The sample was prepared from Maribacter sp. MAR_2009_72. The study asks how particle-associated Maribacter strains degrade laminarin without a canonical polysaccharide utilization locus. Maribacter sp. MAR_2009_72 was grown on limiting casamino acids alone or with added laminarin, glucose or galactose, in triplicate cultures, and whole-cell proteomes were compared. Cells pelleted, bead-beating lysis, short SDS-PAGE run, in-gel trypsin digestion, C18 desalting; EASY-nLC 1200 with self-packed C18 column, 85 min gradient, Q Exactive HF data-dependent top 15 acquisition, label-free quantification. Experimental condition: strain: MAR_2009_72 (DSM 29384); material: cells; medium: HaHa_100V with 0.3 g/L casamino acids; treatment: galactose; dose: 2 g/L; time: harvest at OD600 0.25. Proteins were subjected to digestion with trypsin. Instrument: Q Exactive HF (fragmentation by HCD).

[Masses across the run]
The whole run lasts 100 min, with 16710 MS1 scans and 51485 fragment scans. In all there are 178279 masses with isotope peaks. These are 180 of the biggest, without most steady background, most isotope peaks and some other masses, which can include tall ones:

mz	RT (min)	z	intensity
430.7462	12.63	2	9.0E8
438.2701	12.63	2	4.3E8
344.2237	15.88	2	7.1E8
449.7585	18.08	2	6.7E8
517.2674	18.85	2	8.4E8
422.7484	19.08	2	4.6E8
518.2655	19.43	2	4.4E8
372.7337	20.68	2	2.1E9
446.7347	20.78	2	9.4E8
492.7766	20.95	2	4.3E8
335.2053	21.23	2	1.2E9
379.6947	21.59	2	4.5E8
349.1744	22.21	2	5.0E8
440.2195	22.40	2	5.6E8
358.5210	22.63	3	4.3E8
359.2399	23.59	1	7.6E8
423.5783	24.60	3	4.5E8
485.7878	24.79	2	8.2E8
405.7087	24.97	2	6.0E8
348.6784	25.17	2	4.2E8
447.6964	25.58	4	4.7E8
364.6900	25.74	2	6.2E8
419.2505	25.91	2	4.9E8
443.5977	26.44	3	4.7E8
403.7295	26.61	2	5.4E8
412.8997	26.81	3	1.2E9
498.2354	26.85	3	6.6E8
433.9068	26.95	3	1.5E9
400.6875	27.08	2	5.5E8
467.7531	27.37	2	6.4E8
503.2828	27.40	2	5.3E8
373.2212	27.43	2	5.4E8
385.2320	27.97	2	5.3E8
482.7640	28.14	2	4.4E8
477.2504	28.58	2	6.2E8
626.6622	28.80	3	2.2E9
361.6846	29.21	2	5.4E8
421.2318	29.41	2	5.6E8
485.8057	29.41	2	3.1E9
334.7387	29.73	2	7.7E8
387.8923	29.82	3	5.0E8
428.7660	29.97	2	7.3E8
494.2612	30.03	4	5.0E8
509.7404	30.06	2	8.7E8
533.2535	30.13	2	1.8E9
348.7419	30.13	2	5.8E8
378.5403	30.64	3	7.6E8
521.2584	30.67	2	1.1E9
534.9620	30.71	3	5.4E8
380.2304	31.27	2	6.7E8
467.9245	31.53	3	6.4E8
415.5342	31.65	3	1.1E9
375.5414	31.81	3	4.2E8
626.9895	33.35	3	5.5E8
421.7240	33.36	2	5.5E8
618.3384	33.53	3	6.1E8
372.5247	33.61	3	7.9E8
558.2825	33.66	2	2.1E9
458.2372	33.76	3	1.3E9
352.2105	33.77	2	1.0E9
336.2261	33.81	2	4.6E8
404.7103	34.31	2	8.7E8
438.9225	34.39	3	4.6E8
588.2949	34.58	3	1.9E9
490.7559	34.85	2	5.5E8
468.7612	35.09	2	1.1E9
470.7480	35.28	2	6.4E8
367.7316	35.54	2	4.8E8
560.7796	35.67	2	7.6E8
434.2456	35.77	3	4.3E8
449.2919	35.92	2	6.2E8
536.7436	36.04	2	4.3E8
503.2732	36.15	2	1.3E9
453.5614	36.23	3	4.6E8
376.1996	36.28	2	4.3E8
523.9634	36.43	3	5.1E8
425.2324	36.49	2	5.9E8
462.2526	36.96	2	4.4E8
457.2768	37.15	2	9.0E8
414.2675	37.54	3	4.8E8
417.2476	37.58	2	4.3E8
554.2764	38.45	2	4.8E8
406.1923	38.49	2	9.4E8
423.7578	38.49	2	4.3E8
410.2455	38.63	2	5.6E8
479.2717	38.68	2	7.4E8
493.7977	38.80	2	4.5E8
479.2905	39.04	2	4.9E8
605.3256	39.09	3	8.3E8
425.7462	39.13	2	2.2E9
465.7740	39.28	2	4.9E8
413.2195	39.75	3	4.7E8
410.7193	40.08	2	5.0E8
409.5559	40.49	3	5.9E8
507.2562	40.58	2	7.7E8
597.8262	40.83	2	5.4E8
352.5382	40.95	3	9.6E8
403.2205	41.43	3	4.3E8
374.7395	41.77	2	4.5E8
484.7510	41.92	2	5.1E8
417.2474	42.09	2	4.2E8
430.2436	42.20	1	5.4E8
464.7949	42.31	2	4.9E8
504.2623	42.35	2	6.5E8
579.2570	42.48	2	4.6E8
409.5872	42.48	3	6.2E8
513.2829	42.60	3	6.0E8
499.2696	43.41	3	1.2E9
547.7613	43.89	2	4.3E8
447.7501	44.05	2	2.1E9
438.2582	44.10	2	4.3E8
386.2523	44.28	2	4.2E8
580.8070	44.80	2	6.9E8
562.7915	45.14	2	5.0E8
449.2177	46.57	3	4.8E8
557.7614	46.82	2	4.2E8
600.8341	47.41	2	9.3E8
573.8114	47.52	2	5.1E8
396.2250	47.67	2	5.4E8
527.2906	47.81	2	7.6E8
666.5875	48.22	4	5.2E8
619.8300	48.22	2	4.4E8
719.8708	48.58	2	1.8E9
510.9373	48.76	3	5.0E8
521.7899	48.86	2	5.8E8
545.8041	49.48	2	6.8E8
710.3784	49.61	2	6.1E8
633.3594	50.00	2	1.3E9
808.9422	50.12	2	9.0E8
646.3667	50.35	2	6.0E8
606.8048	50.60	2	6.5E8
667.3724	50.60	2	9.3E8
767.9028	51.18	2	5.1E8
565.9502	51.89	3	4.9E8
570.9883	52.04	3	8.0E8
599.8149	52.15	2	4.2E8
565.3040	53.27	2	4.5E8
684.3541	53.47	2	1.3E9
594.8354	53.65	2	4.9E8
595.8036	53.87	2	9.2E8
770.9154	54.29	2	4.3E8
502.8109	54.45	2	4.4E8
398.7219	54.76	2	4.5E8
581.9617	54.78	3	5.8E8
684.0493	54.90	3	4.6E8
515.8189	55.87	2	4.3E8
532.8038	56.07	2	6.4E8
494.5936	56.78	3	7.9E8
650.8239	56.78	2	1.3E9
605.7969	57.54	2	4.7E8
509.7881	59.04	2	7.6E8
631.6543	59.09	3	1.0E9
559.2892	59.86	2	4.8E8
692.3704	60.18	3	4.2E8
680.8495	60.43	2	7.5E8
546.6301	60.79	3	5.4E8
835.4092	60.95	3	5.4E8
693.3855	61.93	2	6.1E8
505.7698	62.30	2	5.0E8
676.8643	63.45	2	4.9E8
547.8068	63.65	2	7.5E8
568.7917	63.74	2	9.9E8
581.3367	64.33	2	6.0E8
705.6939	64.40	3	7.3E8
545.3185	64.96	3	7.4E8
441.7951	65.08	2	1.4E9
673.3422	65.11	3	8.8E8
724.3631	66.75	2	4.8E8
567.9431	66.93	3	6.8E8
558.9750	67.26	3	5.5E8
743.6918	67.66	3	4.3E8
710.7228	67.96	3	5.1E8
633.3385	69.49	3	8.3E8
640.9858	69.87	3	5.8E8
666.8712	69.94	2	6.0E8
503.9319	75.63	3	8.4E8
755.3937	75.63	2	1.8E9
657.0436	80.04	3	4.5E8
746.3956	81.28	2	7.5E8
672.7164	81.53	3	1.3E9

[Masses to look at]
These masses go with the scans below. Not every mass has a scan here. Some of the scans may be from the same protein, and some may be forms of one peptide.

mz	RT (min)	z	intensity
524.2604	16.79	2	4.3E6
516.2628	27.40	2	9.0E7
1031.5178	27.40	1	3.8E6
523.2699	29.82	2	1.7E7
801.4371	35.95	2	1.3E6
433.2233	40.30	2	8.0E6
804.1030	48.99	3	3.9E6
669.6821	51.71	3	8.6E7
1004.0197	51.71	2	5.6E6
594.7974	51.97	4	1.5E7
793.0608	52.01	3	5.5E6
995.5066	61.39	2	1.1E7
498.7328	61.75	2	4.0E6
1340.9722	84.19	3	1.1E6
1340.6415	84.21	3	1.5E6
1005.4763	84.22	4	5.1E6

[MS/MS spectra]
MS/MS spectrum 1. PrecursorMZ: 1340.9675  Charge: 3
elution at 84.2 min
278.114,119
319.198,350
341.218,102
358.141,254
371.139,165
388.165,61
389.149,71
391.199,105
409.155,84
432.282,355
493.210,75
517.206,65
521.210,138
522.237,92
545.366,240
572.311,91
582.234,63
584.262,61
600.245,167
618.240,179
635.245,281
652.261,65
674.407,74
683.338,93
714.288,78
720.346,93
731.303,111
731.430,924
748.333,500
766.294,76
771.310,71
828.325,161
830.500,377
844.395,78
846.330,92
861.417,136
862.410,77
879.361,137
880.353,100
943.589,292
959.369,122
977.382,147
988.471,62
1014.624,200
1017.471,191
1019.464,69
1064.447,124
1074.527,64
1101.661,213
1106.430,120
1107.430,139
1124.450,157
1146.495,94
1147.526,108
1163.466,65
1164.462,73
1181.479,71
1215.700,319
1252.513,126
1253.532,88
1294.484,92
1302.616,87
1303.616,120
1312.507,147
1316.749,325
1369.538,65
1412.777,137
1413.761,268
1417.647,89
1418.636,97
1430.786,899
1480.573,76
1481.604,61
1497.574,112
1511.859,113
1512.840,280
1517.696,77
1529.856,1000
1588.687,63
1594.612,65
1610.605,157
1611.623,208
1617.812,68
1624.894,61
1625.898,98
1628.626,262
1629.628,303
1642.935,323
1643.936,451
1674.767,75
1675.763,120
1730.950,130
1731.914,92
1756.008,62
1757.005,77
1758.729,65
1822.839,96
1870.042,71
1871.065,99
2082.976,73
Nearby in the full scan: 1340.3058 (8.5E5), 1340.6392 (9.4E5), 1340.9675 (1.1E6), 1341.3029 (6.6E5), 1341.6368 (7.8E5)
Fragment ions: 1529.86 y15, 731.43 y7, 1430.79 y14, 748.33 internal PEMYNL, 1643.94 y16 13C, 830.50 y8, 432.28 y4, 319.20 y3, 1316.75 y13, 1642.94 y16, 1215.70 y12, 1629.63 b16 13C, 943.59 y9, 1512.84 y15-NH3, 1413.76 y14-NH3, 1628.63 b16, 358.14 internal MPE, 545.37 y5, 1101.66 y11, 1611.62 b16-NH3, 1014.62 y10, 600.25 b5-H2O, 371.14 b3-H2O, 828.33 b9-H2O, 1610.61 b16-H2O, 1124.45 b11, 977.38 b10, 1312.51 b13, 1107.43 b11-NH3, 521.21 internal PEMY, 1412.78 y14-H2O, 959.37 b10-H2O, 1106.43 b11-H2O, 278.11 internal YN, 1511.86 y15-H2O, 1497.57 b15, 391.20 internal YNL, 341.22 internal NLI, 1625.90 y16-NH3, 846.33 b9, 1294.48 b13-H2O, 522.24 internal MYNL, 409.16 internal MYN, 714.29 b7-H2O, 1757.01 y17 13C, 1480.57 b15-NH3, 674.41 y6, 1164.46 b12-NH3, 389.15 b3, 1181.48 b12, 771.31 b8-H2O, 1870.04 y18, 517.21 b4, 1369.54 b14, 1163.47 b12-H2O, 1756.01 y17, 388.17 internal MQQ
Rank 1: EMQQTGGGGMFGMGQMPEMYNLIVNTNSALVGEILATK isolated at M+3 (confidence 0.65); else EMQQTGGGGMFGMGQMPEMYN(+0.98)LIVNTNSALVGEILATK isolated at M+2 (confidence 0.30)
Deamidation and a 13C precursor both add about 1 Da.

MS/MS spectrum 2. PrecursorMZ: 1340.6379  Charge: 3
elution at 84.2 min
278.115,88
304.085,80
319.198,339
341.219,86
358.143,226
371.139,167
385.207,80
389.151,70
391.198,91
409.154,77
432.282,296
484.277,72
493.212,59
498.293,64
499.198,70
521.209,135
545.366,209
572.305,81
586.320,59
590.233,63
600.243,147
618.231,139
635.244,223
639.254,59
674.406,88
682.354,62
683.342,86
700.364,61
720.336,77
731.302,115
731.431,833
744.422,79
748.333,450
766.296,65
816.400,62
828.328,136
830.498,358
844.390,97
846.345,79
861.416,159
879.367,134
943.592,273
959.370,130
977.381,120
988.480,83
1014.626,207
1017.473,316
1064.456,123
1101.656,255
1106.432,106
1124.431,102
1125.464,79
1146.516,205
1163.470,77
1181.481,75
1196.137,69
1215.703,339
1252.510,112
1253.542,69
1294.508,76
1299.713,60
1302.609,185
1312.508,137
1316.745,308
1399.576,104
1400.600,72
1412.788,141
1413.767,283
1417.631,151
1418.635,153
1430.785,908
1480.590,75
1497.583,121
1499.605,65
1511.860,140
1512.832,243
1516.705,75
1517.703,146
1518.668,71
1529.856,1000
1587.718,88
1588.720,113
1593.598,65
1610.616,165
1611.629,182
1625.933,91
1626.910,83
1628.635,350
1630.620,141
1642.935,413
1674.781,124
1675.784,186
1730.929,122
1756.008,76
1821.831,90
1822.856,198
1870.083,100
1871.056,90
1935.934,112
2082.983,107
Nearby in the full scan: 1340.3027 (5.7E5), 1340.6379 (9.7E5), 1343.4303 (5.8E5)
Fragment ions: 1529.86 y15, 1430.79 y14, 731.43 y7, 748.33 internal PEMYNL, 1642.94 y16, 830.50 y8, 1628.64 b16, 319.20 y3, 1215.70 y12, 1316.75 y13, 432.28 y4, 1413.77 y14-NH3, 943.59 y9, 1101.66 y11, 1512.83 y15-NH3, 358.14 internal MPE, 545.37 y5, 1014.63 y10, 1611.63 b16-NH3, 371.14 b3-H2O, 1610.62 b16-H2O, 600.24 b5-H2O, 1412.79 y14-H2O, 1511.86 y15-H2O, 1312.51 b13, 828.33 b9-H2O, 521.21 internal PEMY, 959.37 b10-H2O, 1497.58 b15, 977.38 b10, 1935.93 y37-H2O++, 1106.43 b11-H2O, 1124.43 b11, 1870.08 y18, 1625.93 y16-NH3, 391.20 internal YNL, 278.12 internal YN, 674.41 y6, 341.22 internal NLI, 846.35 b9, 1163.47 b12-H2O, 409.15 internal MYN, 1294.51 b13-H2O, 1756.01 y17, 1181.48 b12, 1480.59 b15-NH3, 499.20 b4-H2O, 389.15 b3, 1299.71 y13-NH3
Rank 1: EMQQTGGGGMFGMGQMPEMYNLIVNTNSALVGEILATK isolated at M+2 (confidence 0.80); else EMQQTGGGGMFGMGQMPEMYN(+0.98)LIVNTNSALVGEILATK isolated at M+1 (confidence 0.20)
Deamidation and a 13C precursor both add about 1 Da.

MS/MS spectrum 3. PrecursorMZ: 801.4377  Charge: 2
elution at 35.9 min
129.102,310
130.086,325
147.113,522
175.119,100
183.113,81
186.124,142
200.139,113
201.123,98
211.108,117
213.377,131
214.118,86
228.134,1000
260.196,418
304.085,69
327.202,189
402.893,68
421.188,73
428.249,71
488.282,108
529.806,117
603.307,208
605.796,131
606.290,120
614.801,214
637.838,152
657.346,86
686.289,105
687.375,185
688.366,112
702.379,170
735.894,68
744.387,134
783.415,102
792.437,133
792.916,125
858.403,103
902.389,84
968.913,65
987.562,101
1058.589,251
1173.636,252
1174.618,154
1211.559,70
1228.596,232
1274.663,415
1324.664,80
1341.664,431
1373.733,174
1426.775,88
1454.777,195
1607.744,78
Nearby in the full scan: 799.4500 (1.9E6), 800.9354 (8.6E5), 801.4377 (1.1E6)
Fragment ions: 228.13 b2, 147.11 y1, 1341.66 b12, 260.20 y2, 1274.66 y11, 130.09 y1-NH3, 129.10 y1-H2O, 1173.64 y10, 1058.59 y9, 1228.60 b11, 614.80 b11++, 1454.78 b13, 327.20 b3, 687.38 y12++, 1373.73 y12, 637.84 y11++, 186.12 internal NV-CO, 744.39 y13++, 792.44 precursor-NH3++, 605.80 b11-H2O++, 606.29 b11-NH3++, 529.81 y9++, 211.11 b2-NH3, 200.14 a2, 987.56 y8, 201.12 internal VT, 214.12 internal NV, 183.11 internal VT-H2O, 1324.66 b12-NH3, 428.25 b4, 1211.56 b11-NH3, 735.89 y13-NH3++
Rank 1: INVTDAQDRNTLIK isolated at M+1 (confidence 0.99)

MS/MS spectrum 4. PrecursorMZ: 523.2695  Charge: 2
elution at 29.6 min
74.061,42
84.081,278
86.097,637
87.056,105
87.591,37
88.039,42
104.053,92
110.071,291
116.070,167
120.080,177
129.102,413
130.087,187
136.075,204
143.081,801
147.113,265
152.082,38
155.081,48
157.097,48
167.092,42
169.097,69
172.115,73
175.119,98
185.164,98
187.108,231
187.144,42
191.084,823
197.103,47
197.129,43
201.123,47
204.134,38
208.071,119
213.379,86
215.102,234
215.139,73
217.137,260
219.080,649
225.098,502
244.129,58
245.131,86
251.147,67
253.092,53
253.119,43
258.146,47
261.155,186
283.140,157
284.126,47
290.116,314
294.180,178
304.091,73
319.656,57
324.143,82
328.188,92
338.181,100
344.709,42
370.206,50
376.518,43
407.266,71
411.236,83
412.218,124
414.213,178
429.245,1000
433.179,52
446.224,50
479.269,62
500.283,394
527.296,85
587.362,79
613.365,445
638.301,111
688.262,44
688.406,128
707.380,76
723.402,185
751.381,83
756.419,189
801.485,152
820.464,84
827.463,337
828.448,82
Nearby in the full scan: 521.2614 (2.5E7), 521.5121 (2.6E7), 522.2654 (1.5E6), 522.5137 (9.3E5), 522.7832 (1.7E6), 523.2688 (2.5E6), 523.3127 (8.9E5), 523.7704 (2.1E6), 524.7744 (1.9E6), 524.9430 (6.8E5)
Fragment ions: 429.25 y4, 191.08 a2, 219.08 b2, 86.10 immonium L/I, 613.37 y6, 129.10 y1-H2O, 500.28 y5, 827.46 y8, 290.12 b3, 84.08 immonium K-NH3, 147.11 y1, 215.10 internal AE(+14.02), 187.11 internal AE(+14.02)-CO, 756.42 y7, 130.09 y1-NH3, 261.16 y2, 283.14 internal PAN, 412.22 y4-NH3, 87.06 immonium N, 328.19 internal AE(+14.02)L, 104.05 immonium M, 411.24 y4-H2O, 169.10 internal AP, 244.13 y2-NH3, 433.18 b4, 370.21 y7-NH3++
Rank 1: SMAE(+14.02)LAPANK (confidence 0.90)

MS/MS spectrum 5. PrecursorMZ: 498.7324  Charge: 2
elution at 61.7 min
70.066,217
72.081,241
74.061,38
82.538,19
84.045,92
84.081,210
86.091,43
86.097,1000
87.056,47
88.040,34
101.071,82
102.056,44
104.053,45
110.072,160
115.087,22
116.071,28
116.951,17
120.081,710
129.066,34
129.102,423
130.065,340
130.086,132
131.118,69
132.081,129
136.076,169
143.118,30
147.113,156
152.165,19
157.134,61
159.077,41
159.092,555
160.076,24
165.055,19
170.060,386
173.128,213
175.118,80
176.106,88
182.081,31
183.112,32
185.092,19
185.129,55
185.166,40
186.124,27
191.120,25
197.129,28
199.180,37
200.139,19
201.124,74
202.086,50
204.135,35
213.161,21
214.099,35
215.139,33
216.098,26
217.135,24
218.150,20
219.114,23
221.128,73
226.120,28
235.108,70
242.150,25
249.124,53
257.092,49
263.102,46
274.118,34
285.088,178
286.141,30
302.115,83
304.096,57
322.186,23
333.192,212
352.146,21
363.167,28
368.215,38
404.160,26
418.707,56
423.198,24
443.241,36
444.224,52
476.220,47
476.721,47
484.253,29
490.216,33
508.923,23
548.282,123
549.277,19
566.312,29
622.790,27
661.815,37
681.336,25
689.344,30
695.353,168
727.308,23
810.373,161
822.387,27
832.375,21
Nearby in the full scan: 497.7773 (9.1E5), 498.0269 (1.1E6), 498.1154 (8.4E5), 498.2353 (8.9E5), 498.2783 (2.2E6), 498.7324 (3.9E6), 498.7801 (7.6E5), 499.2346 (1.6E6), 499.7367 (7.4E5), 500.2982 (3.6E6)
Fragment ions: 120.08 immonium F, 159.09 immonium W, 129.10 y1-H2O, 333.19 y2, 84.08 immonium K-NH3, 695.35 y5, 810.37 y6, 147.11 y1, 130.09 y1-NH3, 548.28 y4, 84.05 immonium Q-NH3, 302.12 b2, 101.07 immonium Q, 444.22 y3-NH3, 443.24 y3-H2O, 274.12 a2, 88.04 immonium D, 490.22 precursor-NH3++, 363.17 internal FSQ
Rank 1: WDFSQWK (confidence 0.99)

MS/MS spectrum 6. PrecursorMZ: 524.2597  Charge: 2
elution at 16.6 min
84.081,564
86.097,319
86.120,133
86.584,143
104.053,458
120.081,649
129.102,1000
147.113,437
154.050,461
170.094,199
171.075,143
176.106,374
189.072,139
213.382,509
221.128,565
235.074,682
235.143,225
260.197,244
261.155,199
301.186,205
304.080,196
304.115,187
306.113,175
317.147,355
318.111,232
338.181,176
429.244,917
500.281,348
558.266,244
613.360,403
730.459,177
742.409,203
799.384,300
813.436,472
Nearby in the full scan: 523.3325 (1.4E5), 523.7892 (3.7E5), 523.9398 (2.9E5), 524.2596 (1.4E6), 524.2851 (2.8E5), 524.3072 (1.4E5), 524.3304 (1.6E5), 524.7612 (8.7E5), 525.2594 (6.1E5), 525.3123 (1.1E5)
Relative to scan 4, the neutral mass is about 1.98 Da heavier. Shared peaks include scan 4's y1, y2, y4, y5 and y6.
Fragment ions: 129.10 y1-H2O, 429.24 y4, 235.07 b2, 84.08 immonium K-NH3, 813.44 y8, 104.05 immonium M, 147.11 y1, 613.36 y6, 500.28 y5, 86.10 immonium L/I, 742.41 y7, 261.16 y2, 306.11 b3, 171.08 b2-CH4SO
Rank 1: SM(+15.99)AELAPANK (confidence 0.99)

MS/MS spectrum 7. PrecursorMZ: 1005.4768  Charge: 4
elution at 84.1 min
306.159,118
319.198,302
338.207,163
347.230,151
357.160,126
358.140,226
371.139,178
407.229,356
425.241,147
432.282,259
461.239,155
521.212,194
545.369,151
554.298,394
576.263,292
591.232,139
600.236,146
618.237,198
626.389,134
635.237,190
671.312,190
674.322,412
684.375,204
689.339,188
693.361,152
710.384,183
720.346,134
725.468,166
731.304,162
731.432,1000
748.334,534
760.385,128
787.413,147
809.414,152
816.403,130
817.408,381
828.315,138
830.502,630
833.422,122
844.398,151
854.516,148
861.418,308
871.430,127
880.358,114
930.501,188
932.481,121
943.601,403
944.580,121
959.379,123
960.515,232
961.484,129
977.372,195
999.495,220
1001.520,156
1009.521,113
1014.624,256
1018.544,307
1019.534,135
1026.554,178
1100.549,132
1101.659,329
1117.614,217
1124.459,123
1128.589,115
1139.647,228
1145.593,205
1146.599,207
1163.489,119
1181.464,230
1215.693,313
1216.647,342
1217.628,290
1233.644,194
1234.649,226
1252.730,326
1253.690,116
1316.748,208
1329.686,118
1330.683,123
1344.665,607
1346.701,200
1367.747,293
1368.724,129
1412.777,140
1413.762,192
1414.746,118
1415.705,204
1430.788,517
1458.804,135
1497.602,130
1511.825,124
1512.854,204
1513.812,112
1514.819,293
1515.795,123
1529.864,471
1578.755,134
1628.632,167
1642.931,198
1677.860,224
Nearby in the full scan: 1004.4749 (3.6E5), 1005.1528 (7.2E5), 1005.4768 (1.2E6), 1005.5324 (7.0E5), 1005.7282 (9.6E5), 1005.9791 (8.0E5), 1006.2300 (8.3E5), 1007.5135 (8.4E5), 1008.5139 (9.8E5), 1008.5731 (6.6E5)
Fragment ions: 731.43 y7, 830.50 y8, 748.33 internal PEMYNL, 1430.79 y14, 1529.86 y15, 943.60 y9, 1101.66 y11, 1215.69 y12, 319.20 y3, 432.28 y4, 1014.62 y10, 1181.46 b12, 1316.75 y13, 1512.85 y15-NH3, 1642.93 y16, 977.37 b10, 521.21 internal PEMY, 1413.76 y14-NH3, 371.14 b3-H2O, 1628.63 b16, 545.37 y5, 600.24 b5-H2O, 1412.78 y14-H2O, 1497.60 b15, 357.16 internal QMP, 1511.83 y15-H2O, 1124.46 b11, 959.38 b10-H2O
Rank 1: EMQQTGGGGMFGMGQMPEMYNLIVNTNSALVGEILATK isolated at M+1 (confidence 0.75); else EMQQTGGGGMFGMGQMPEMYN(+0.98)LIVNTNSALVGEILATK (confidence 0.15)
Deamidation and a 13C precursor both add about 1 Da.

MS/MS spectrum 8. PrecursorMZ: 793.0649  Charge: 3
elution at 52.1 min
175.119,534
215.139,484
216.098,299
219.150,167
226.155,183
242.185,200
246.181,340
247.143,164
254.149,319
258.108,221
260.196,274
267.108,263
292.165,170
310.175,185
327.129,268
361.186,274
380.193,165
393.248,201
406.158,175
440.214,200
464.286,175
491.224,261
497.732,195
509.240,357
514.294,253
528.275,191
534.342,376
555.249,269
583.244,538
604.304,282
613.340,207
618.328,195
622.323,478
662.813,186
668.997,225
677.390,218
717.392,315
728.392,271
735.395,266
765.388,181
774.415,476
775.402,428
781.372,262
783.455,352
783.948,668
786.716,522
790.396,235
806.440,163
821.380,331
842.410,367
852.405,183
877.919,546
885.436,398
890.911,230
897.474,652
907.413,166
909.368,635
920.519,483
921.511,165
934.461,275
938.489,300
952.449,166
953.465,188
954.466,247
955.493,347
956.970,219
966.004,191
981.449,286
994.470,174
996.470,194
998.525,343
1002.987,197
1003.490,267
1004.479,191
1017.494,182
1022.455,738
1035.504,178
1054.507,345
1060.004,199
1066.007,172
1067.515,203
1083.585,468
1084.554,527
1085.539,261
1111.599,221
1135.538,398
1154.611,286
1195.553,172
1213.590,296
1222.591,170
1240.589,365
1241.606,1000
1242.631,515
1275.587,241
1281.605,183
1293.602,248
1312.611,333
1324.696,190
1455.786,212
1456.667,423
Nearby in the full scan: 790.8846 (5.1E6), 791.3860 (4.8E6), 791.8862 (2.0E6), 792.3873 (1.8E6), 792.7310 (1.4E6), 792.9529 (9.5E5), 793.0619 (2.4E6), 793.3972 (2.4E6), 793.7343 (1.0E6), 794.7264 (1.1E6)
Fragment ions: 1022.46 b9, 897.47 y16++, 909.37 b8, 583.24 b5, 920.52 y8, 774.42 y7-H2O, 1083.59 y9, 775.40 y7-NH3, 1456.67 b13, 1135.54 b10, 246.18 y2, 1154.61 y10, 555.25 a5, 327.13 internal PND, 1085.54 y19-H2O++, 1293.60 b12, 1275.59 b12-H2O, 677.39 y6, 393.25 y3, 440.21 internal PNDI, 966.00 y17++, 464.29 y4, 1066.01 b19++, 907.41 b16++
Rank 1: TSQEHPNDIISAYKDNVAFVK isolated at M+1 (confidence 0.99)

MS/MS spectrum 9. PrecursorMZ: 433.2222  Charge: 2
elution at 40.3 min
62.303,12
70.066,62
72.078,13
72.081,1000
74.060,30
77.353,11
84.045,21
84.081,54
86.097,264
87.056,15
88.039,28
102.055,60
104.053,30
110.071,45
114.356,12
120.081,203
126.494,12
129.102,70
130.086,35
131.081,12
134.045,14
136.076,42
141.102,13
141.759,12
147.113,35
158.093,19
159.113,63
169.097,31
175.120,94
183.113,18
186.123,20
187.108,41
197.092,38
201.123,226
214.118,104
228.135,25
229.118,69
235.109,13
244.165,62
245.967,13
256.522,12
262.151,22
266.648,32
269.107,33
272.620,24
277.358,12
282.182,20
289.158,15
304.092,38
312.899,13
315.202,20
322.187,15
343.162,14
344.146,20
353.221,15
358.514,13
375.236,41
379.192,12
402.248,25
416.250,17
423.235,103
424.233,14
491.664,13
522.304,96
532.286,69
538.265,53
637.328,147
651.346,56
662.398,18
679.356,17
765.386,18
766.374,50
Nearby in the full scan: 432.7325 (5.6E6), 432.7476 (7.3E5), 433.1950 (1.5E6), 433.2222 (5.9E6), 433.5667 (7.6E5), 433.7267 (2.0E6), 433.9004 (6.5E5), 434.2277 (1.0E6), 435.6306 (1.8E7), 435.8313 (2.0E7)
Fragment ions: 72.08 immonium V, 86.10 immonium L/I, 201.12 a2, 120.08 immonium F, 637.33 y5, 522.30 y4, 175.12 y1, 229.12 b2, 102.06 immonium E, 766.37 y6, 375.24 y3, 88.04 immonium D, 262.15 y2, 84.05 immonium E-H2O, 344.15 b3, 158.09 y1-NH3
Rank 1: VEDFLSR (confidence 0.90)
Likely interfering peptide: VNLDTFR (2+, m/z 432.73): 214.12 b2, 322.19 y2, 423.24 y3, 538.27 y4, 651.35 y5, 765.39 y6

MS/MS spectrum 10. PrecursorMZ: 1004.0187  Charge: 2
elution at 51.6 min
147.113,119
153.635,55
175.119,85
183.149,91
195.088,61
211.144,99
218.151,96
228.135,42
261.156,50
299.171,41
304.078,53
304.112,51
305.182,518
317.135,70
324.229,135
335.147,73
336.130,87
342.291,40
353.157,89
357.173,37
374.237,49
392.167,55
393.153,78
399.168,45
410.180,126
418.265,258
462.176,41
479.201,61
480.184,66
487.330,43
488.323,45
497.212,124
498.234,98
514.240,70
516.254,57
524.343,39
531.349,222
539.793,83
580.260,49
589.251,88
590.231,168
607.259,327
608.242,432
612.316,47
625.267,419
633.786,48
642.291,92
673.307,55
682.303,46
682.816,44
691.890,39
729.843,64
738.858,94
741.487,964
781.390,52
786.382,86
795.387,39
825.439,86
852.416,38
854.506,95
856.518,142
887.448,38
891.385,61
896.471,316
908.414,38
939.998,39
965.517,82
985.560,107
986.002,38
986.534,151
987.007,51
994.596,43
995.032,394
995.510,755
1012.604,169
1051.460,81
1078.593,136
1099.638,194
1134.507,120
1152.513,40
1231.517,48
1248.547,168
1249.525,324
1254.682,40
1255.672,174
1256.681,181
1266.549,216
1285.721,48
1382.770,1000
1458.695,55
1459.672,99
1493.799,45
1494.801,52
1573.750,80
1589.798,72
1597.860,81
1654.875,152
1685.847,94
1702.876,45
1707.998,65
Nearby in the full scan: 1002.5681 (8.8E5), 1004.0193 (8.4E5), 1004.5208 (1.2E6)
Fragment ions: 1382.77 y13, 741.49 y7, 995.51 precursor-NH3++, 305.18 y3, 608.24 b6-NH3, 625.27 b6, 995.03 precursor-H2O++, 607.26 b6-H2O, 1249.53 b12-NH3, 896.47 y17++, 418.27 y4, 531.35 y5, 1266.55 b12, 1099.64 y11, 1012.60 y10, 1248.55 b12-H2O, 1654.88 y16, 856.52 y8, 324.23 internal PIL, 410.18 b4, 497.21 b5, 1134.51 b11-NH3, 147.11 y1, 211.14 internal PI, 1459.67 b14-NH3, 218.15 y2, 1685.85 b16-NH3, 738.86 b14++, 642.29 internal PWSGVD, 183.15 internal PI-CO, 353.16 b3, 336.13 b3-NH3, 786.38 b15-H2O++, 1597.86 y15, 393.15 b4-NH3, 335.15 b3-H2O, 1589.80 b15, 480.18 b5-NH3, 729.84 b14-H2O++, 479.20 b5-H2O, 195.09 internal HG, 891.39 b8-NH3, 392.17 b4-H2O, 1458.70 b14-H2O, 673.31 b13-H2O++, 1494.80 y14-NH3 13C, 633.79 b12++, 1285.72 y12, 682.30 b13++, 1493.80 y14-NH3, 1702.88 b16, 994.60 y10-H2O, 691.89 y13++, 795.39 b15++, 940.00 y18++, 524.34 internal PILIS, 908.41 b8
Rank 1: QSHGSQPWSGVDPILISAK (confidence 0.99)

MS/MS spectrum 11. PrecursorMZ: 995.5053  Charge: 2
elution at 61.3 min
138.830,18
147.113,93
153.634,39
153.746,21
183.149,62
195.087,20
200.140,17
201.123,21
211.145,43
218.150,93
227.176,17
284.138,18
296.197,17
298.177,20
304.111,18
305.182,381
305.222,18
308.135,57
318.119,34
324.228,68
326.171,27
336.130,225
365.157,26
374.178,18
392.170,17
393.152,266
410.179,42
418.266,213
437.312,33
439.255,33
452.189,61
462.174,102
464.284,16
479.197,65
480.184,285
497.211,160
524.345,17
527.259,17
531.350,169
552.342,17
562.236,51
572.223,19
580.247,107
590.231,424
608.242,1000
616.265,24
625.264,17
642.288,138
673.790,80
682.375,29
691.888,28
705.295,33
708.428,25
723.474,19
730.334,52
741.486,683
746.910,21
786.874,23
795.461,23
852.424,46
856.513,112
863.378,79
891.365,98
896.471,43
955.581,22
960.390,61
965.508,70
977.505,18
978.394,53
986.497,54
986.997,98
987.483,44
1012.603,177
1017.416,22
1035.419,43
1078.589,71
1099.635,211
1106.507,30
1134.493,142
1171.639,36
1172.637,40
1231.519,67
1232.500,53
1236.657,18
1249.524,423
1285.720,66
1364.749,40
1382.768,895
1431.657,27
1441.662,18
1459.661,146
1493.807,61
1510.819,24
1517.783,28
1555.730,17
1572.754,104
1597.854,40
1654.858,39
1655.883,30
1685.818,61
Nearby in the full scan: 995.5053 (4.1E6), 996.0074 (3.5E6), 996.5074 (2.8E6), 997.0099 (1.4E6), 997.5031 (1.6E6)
Compared with scan 10, this peptide measures about 17.03 Da lighter. Shared peaks include scan 10's y8, y10, y11, y12, y13, y13++, y15 and y17++. Shifted by that mass: that scan's b3 to 336.13, b4 to 393.15, b5 to 480.18, b6 to 608.24, b12 to 1249.52.
Fragment ions: 608.24 b6, 1382.77 y13, 741.49 y7, 590.23 b6-H2O, 1249.52 b12, 305.18 y3, 480.18 b5, 393.15 b4, 336.13 b3, 418.27 y4, 1099.64 y11, 1012.60 y10, 531.35 y5, 1459.66 b14, 1134.49 b11, 642.29 internal PWSGVD, 856.51 y8, 580.25 a6, 1572.75 b15, 462.17 b5-H2O, 987.00 precursor-NH3++, 891.37 b8, 218.15 y2, 147.11 y1, 673.79 b13++, 863.38 a8, 324.23 internal PIL, 1231.52 b12-H2O, 1285.72 y12, 183.15 internal PI-CO, 452.19 a5, 1493.81 y14-NH3, 1685.82 b16, 960.39 b9-H2O, 308.14 a3, 986.50 precursor-H2O++, 1232.50 b12-NH3, 730.33 b14++, 896.47 y17++, 211.15 internal PI, 1035.42 b10, 410.18 internal HGSQ, 1597.85 y15, 1364.75 y13-H2O, 318.12 b3-H2O, 439.26 internal DPIL, 705.30 b7, 437.31 internal PILI, 1106.51 a11, 691.89 y13++, 326.17 internal DPI, 1431.66 a14, 365.16 a4, 616.27 b12-H2O++, 1510.82 y14, 786.87 b15++, 955.58 y9, 1017.42 b10-H2O, 746.91 y14-H2O++, 201.12 y2-NH3, 195.09 internal HG, 723.47 y7-H2O, 284.14 internal PW, 527.26 internal PWSGV, 524.35 internal PILIS, 227.18 internal IL, 200.14 y2-H2O, 1555.73 b15-NH3, 625.26 b12++
Rank 1: (-17.03)-QSHGSQPWSGVDPILISAK (confidence 0.99)

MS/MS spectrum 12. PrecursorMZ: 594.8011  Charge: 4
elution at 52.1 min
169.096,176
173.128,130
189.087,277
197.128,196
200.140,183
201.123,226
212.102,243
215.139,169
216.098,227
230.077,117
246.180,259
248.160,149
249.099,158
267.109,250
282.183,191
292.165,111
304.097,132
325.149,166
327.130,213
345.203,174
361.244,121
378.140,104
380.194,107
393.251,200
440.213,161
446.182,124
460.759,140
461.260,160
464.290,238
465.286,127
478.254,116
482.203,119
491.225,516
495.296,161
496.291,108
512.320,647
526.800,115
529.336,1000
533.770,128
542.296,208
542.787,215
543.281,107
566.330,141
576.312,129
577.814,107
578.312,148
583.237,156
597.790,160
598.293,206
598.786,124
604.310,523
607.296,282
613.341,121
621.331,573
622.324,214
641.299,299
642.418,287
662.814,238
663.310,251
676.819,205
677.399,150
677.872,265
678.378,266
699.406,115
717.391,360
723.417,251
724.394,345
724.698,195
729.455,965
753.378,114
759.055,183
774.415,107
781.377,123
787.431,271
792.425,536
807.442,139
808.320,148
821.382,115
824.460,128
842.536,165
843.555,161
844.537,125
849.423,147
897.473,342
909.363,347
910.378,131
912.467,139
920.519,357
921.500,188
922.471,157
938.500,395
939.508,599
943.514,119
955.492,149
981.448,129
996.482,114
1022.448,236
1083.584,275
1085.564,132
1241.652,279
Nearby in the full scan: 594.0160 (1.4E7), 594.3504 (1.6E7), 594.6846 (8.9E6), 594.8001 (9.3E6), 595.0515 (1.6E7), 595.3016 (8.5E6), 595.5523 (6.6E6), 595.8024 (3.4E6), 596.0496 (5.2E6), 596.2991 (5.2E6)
Fragment ions: 621.33 y11++, 792.43 y7, 920.52 y8, 909.36 b8, 897.47 y16++, 1241.65 y11, 189.09 b2, 1083.58 y9, 678.38 y12++ 13C, 677.87 y12++, 246.18 y2, 464.29 y4, 1022.45 b9, 327.13 internal PND, 542.30 y9++, 393.25 y3, 197.13 y3++, 282.18 y5++, 759.06 y20+++, 440.21 internal PNDI, 461.26 y8++ 13C, 677.40 y6, 578.31 y10++ 13C, 460.76 y8++, 1085.56 y19-H2O++, 446.18 b4, 774.42 y7-H2O, 577.81 y10++
Rank 1: TSQEHPNDIISAYKDNVAFVK (confidence 0.99)
Likely interfering peptide: KGVNLPNTNISLPALTK (3+, m/z 594.02): 248.16 y2, 361.24 y3, 512.32 b5, 529.34 y5, 642.42 y6, 723.42 b7, 729.46 y7, 824.46 b8, 842.54 y8, 938.50 b9

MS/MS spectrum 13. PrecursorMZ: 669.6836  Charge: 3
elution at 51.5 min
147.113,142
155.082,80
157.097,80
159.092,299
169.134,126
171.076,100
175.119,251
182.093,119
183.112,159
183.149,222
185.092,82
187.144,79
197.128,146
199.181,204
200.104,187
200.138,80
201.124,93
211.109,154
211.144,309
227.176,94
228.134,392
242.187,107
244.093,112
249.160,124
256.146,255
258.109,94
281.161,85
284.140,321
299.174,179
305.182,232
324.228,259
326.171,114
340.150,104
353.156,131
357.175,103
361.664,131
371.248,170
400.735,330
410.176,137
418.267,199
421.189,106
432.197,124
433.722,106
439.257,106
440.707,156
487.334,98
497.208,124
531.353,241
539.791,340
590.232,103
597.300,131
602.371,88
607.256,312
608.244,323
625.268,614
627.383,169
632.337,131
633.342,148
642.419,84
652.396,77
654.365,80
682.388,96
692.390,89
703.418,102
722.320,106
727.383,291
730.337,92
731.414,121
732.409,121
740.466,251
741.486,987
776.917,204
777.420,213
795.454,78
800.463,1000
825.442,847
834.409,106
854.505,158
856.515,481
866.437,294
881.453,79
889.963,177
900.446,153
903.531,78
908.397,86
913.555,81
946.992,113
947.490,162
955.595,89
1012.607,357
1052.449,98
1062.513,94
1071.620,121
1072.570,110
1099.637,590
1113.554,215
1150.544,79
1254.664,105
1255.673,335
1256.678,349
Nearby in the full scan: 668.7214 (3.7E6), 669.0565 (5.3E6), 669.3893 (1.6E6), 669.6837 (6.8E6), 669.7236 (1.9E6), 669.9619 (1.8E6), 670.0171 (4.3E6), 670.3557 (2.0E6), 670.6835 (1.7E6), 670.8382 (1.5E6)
Same neutral mass as scan 10, at another charge and at about the same time. Recurring here: that scan's y1, y3, y4, y5, y7, y8, y10 and y11.
Fragment ions: 741.49 y7, 625.27 b6, 1099.64 y11, 856.52 y8, 1012.61 y10, 608.24 b6-NH3, 607.26 b6-H2O, 159.09 immonium W, 324.23 internal PIL, 531.35 y5, 305.18 y3, 418.27 y4, 371.25 y7++, 147.11 y1, 410.18 b4, 353.16 b3, 361.66 b7++, 497.21 b5, 326.17 internal DPI, 722.32 b7, 439.26 internal DPIL, 1052.45 b10, 201.12 y2-NH3, 730.34 b14-NH3++, 955.60 y9, 908.40 b8, 200.14 y2-H2O
Rank 1: QSHGSQPWSGVDPILISAK (confidence 0.98)

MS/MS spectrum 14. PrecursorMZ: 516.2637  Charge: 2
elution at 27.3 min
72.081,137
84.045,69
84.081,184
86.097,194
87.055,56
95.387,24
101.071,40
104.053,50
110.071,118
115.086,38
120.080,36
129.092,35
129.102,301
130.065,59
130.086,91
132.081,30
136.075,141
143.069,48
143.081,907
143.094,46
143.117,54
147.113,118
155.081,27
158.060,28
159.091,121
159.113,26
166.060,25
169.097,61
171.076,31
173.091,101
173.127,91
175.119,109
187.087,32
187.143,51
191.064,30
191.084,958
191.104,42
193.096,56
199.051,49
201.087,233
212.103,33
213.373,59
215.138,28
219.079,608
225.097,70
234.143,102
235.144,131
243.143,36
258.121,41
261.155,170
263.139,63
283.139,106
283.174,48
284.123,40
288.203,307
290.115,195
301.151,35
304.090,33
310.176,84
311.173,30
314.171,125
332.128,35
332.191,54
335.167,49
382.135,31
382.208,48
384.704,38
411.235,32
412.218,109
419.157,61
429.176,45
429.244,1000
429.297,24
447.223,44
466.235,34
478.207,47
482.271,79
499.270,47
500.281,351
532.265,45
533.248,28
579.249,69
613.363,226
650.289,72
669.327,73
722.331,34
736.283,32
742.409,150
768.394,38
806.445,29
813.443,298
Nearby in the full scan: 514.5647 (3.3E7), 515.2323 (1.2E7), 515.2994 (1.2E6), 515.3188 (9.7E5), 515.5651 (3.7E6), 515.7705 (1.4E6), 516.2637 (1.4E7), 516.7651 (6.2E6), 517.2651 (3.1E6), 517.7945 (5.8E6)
Compared with scan 4, this peptide measures about 14.01 Da lighter. Shared peaks include that scan's b2, b3, y1, y2, y4, y5 and y6. Shifted by that mass: scan 4's b4 to 419.16, y7 to 742.41, y8 to 813.44.
Fragment ions: 429.24 y4, 191.08 a2, 219.08 b2, 500.28 y5, 129.10 y1-H2O, 813.44 y8, 201.09 internal AE, 613.36 y6, 290.12 b3, 86.10 immonium L/I, 84.08 immonium K-NH3, 261.16 y2, 742.41 y7, 314.17 internal AEL, 147.11 y1, 412.22 y4-NH3, 283.14 internal PAN, 173.09 internal AE-CO, 130.09 y1-NH3, 84.05 immonium E-H2O, 169.10 internal AP, 419.16 b4, 87.06 immonium N, 332.19 y3, 104.05 immonium M, 243.14 y2-H2O, 332.13 internal MAE, 411.24 y4-H2O
Rank 1: SMAELAPANK (confidence 0.99)

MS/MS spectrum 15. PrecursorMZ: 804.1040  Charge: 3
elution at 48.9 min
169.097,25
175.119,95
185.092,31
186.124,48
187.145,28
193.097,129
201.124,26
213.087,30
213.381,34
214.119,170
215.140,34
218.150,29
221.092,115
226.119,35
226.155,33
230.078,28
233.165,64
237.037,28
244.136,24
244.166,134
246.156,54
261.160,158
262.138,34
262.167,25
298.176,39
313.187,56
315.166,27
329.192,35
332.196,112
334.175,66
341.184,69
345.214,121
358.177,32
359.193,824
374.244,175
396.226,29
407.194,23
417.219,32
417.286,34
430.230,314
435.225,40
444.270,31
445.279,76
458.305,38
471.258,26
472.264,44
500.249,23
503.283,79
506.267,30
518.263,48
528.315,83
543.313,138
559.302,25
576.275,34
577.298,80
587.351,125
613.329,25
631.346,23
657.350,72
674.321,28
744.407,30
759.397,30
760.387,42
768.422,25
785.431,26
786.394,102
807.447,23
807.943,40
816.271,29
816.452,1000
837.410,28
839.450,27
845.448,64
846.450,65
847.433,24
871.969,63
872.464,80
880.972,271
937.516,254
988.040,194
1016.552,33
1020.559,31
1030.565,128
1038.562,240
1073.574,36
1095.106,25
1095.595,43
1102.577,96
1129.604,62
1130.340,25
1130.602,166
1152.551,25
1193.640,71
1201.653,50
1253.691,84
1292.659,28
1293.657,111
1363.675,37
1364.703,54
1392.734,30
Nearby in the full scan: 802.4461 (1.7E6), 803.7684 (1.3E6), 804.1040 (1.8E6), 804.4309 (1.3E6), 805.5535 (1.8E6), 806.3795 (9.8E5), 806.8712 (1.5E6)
Fragment ions: 816.45 y15++, 430.23 internal TIQS, 880.97 y16++, 937.52 y17++, 1038.56 y19++, 988.04 y18++, 193.10 a2, 221.09 b2, 175.12 y1, 872.46 y16-NH3++, 657.35 b12++, 334.18 b3, 871.97 y16-H2O++, 518.26 b5-H2O, 760.39 b7-H2O, 435.23 b4, 807.94 y15-NH3++, 298.18 internal SPI, 329.19 y3, 471.26 internal QTIQ, 1095.11 y20++, 807.45 y15-H2O++, 631.35 b6-H2O
Rank 1: GYLTTLEPGQRPQTIQSPIPGR isolated at M+1 (confidence 0.90)

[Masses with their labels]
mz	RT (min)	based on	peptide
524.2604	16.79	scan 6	SM(+15.99)AELAPANK
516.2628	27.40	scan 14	SMAELAPANK
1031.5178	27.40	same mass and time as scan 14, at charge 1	SMAELAPANK
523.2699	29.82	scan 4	SMAE(+14.02)LAPANK
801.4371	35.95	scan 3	INVTDAQDRNTLIK isolated at M+1
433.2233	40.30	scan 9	VEDFLSR
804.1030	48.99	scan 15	GYLTTLEPGQRPQTIQSPIPGR isolated at M+1
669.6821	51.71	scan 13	QSHGSQPWSGVDPILISAK
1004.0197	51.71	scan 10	QSHGSQPWSGVDPILISAK
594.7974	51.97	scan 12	TSQEHPNDIISAYKDNVAFVK
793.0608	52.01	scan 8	TSQEHPNDIISAYKDNVAFVK isolated at M+1
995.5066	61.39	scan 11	(-17.03)-QSHGSQPWSGVDPILISAK
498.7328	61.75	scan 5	WDFSQWK
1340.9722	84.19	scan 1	EMQQTGGGGMFGMGQMPEMYNLIVNTNSALVGEILATK isolated at M+3 (uncertain)
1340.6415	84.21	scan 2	EMQQTGGGGMFGMGQMPEMYNLIVNTNSALVGEILATK isolated at M+2 (uncertain)
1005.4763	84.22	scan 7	EMQQTGGGGMFGMGQMPEMYNLIVNTNSALVGEILATK isolated at M+1 (uncertain)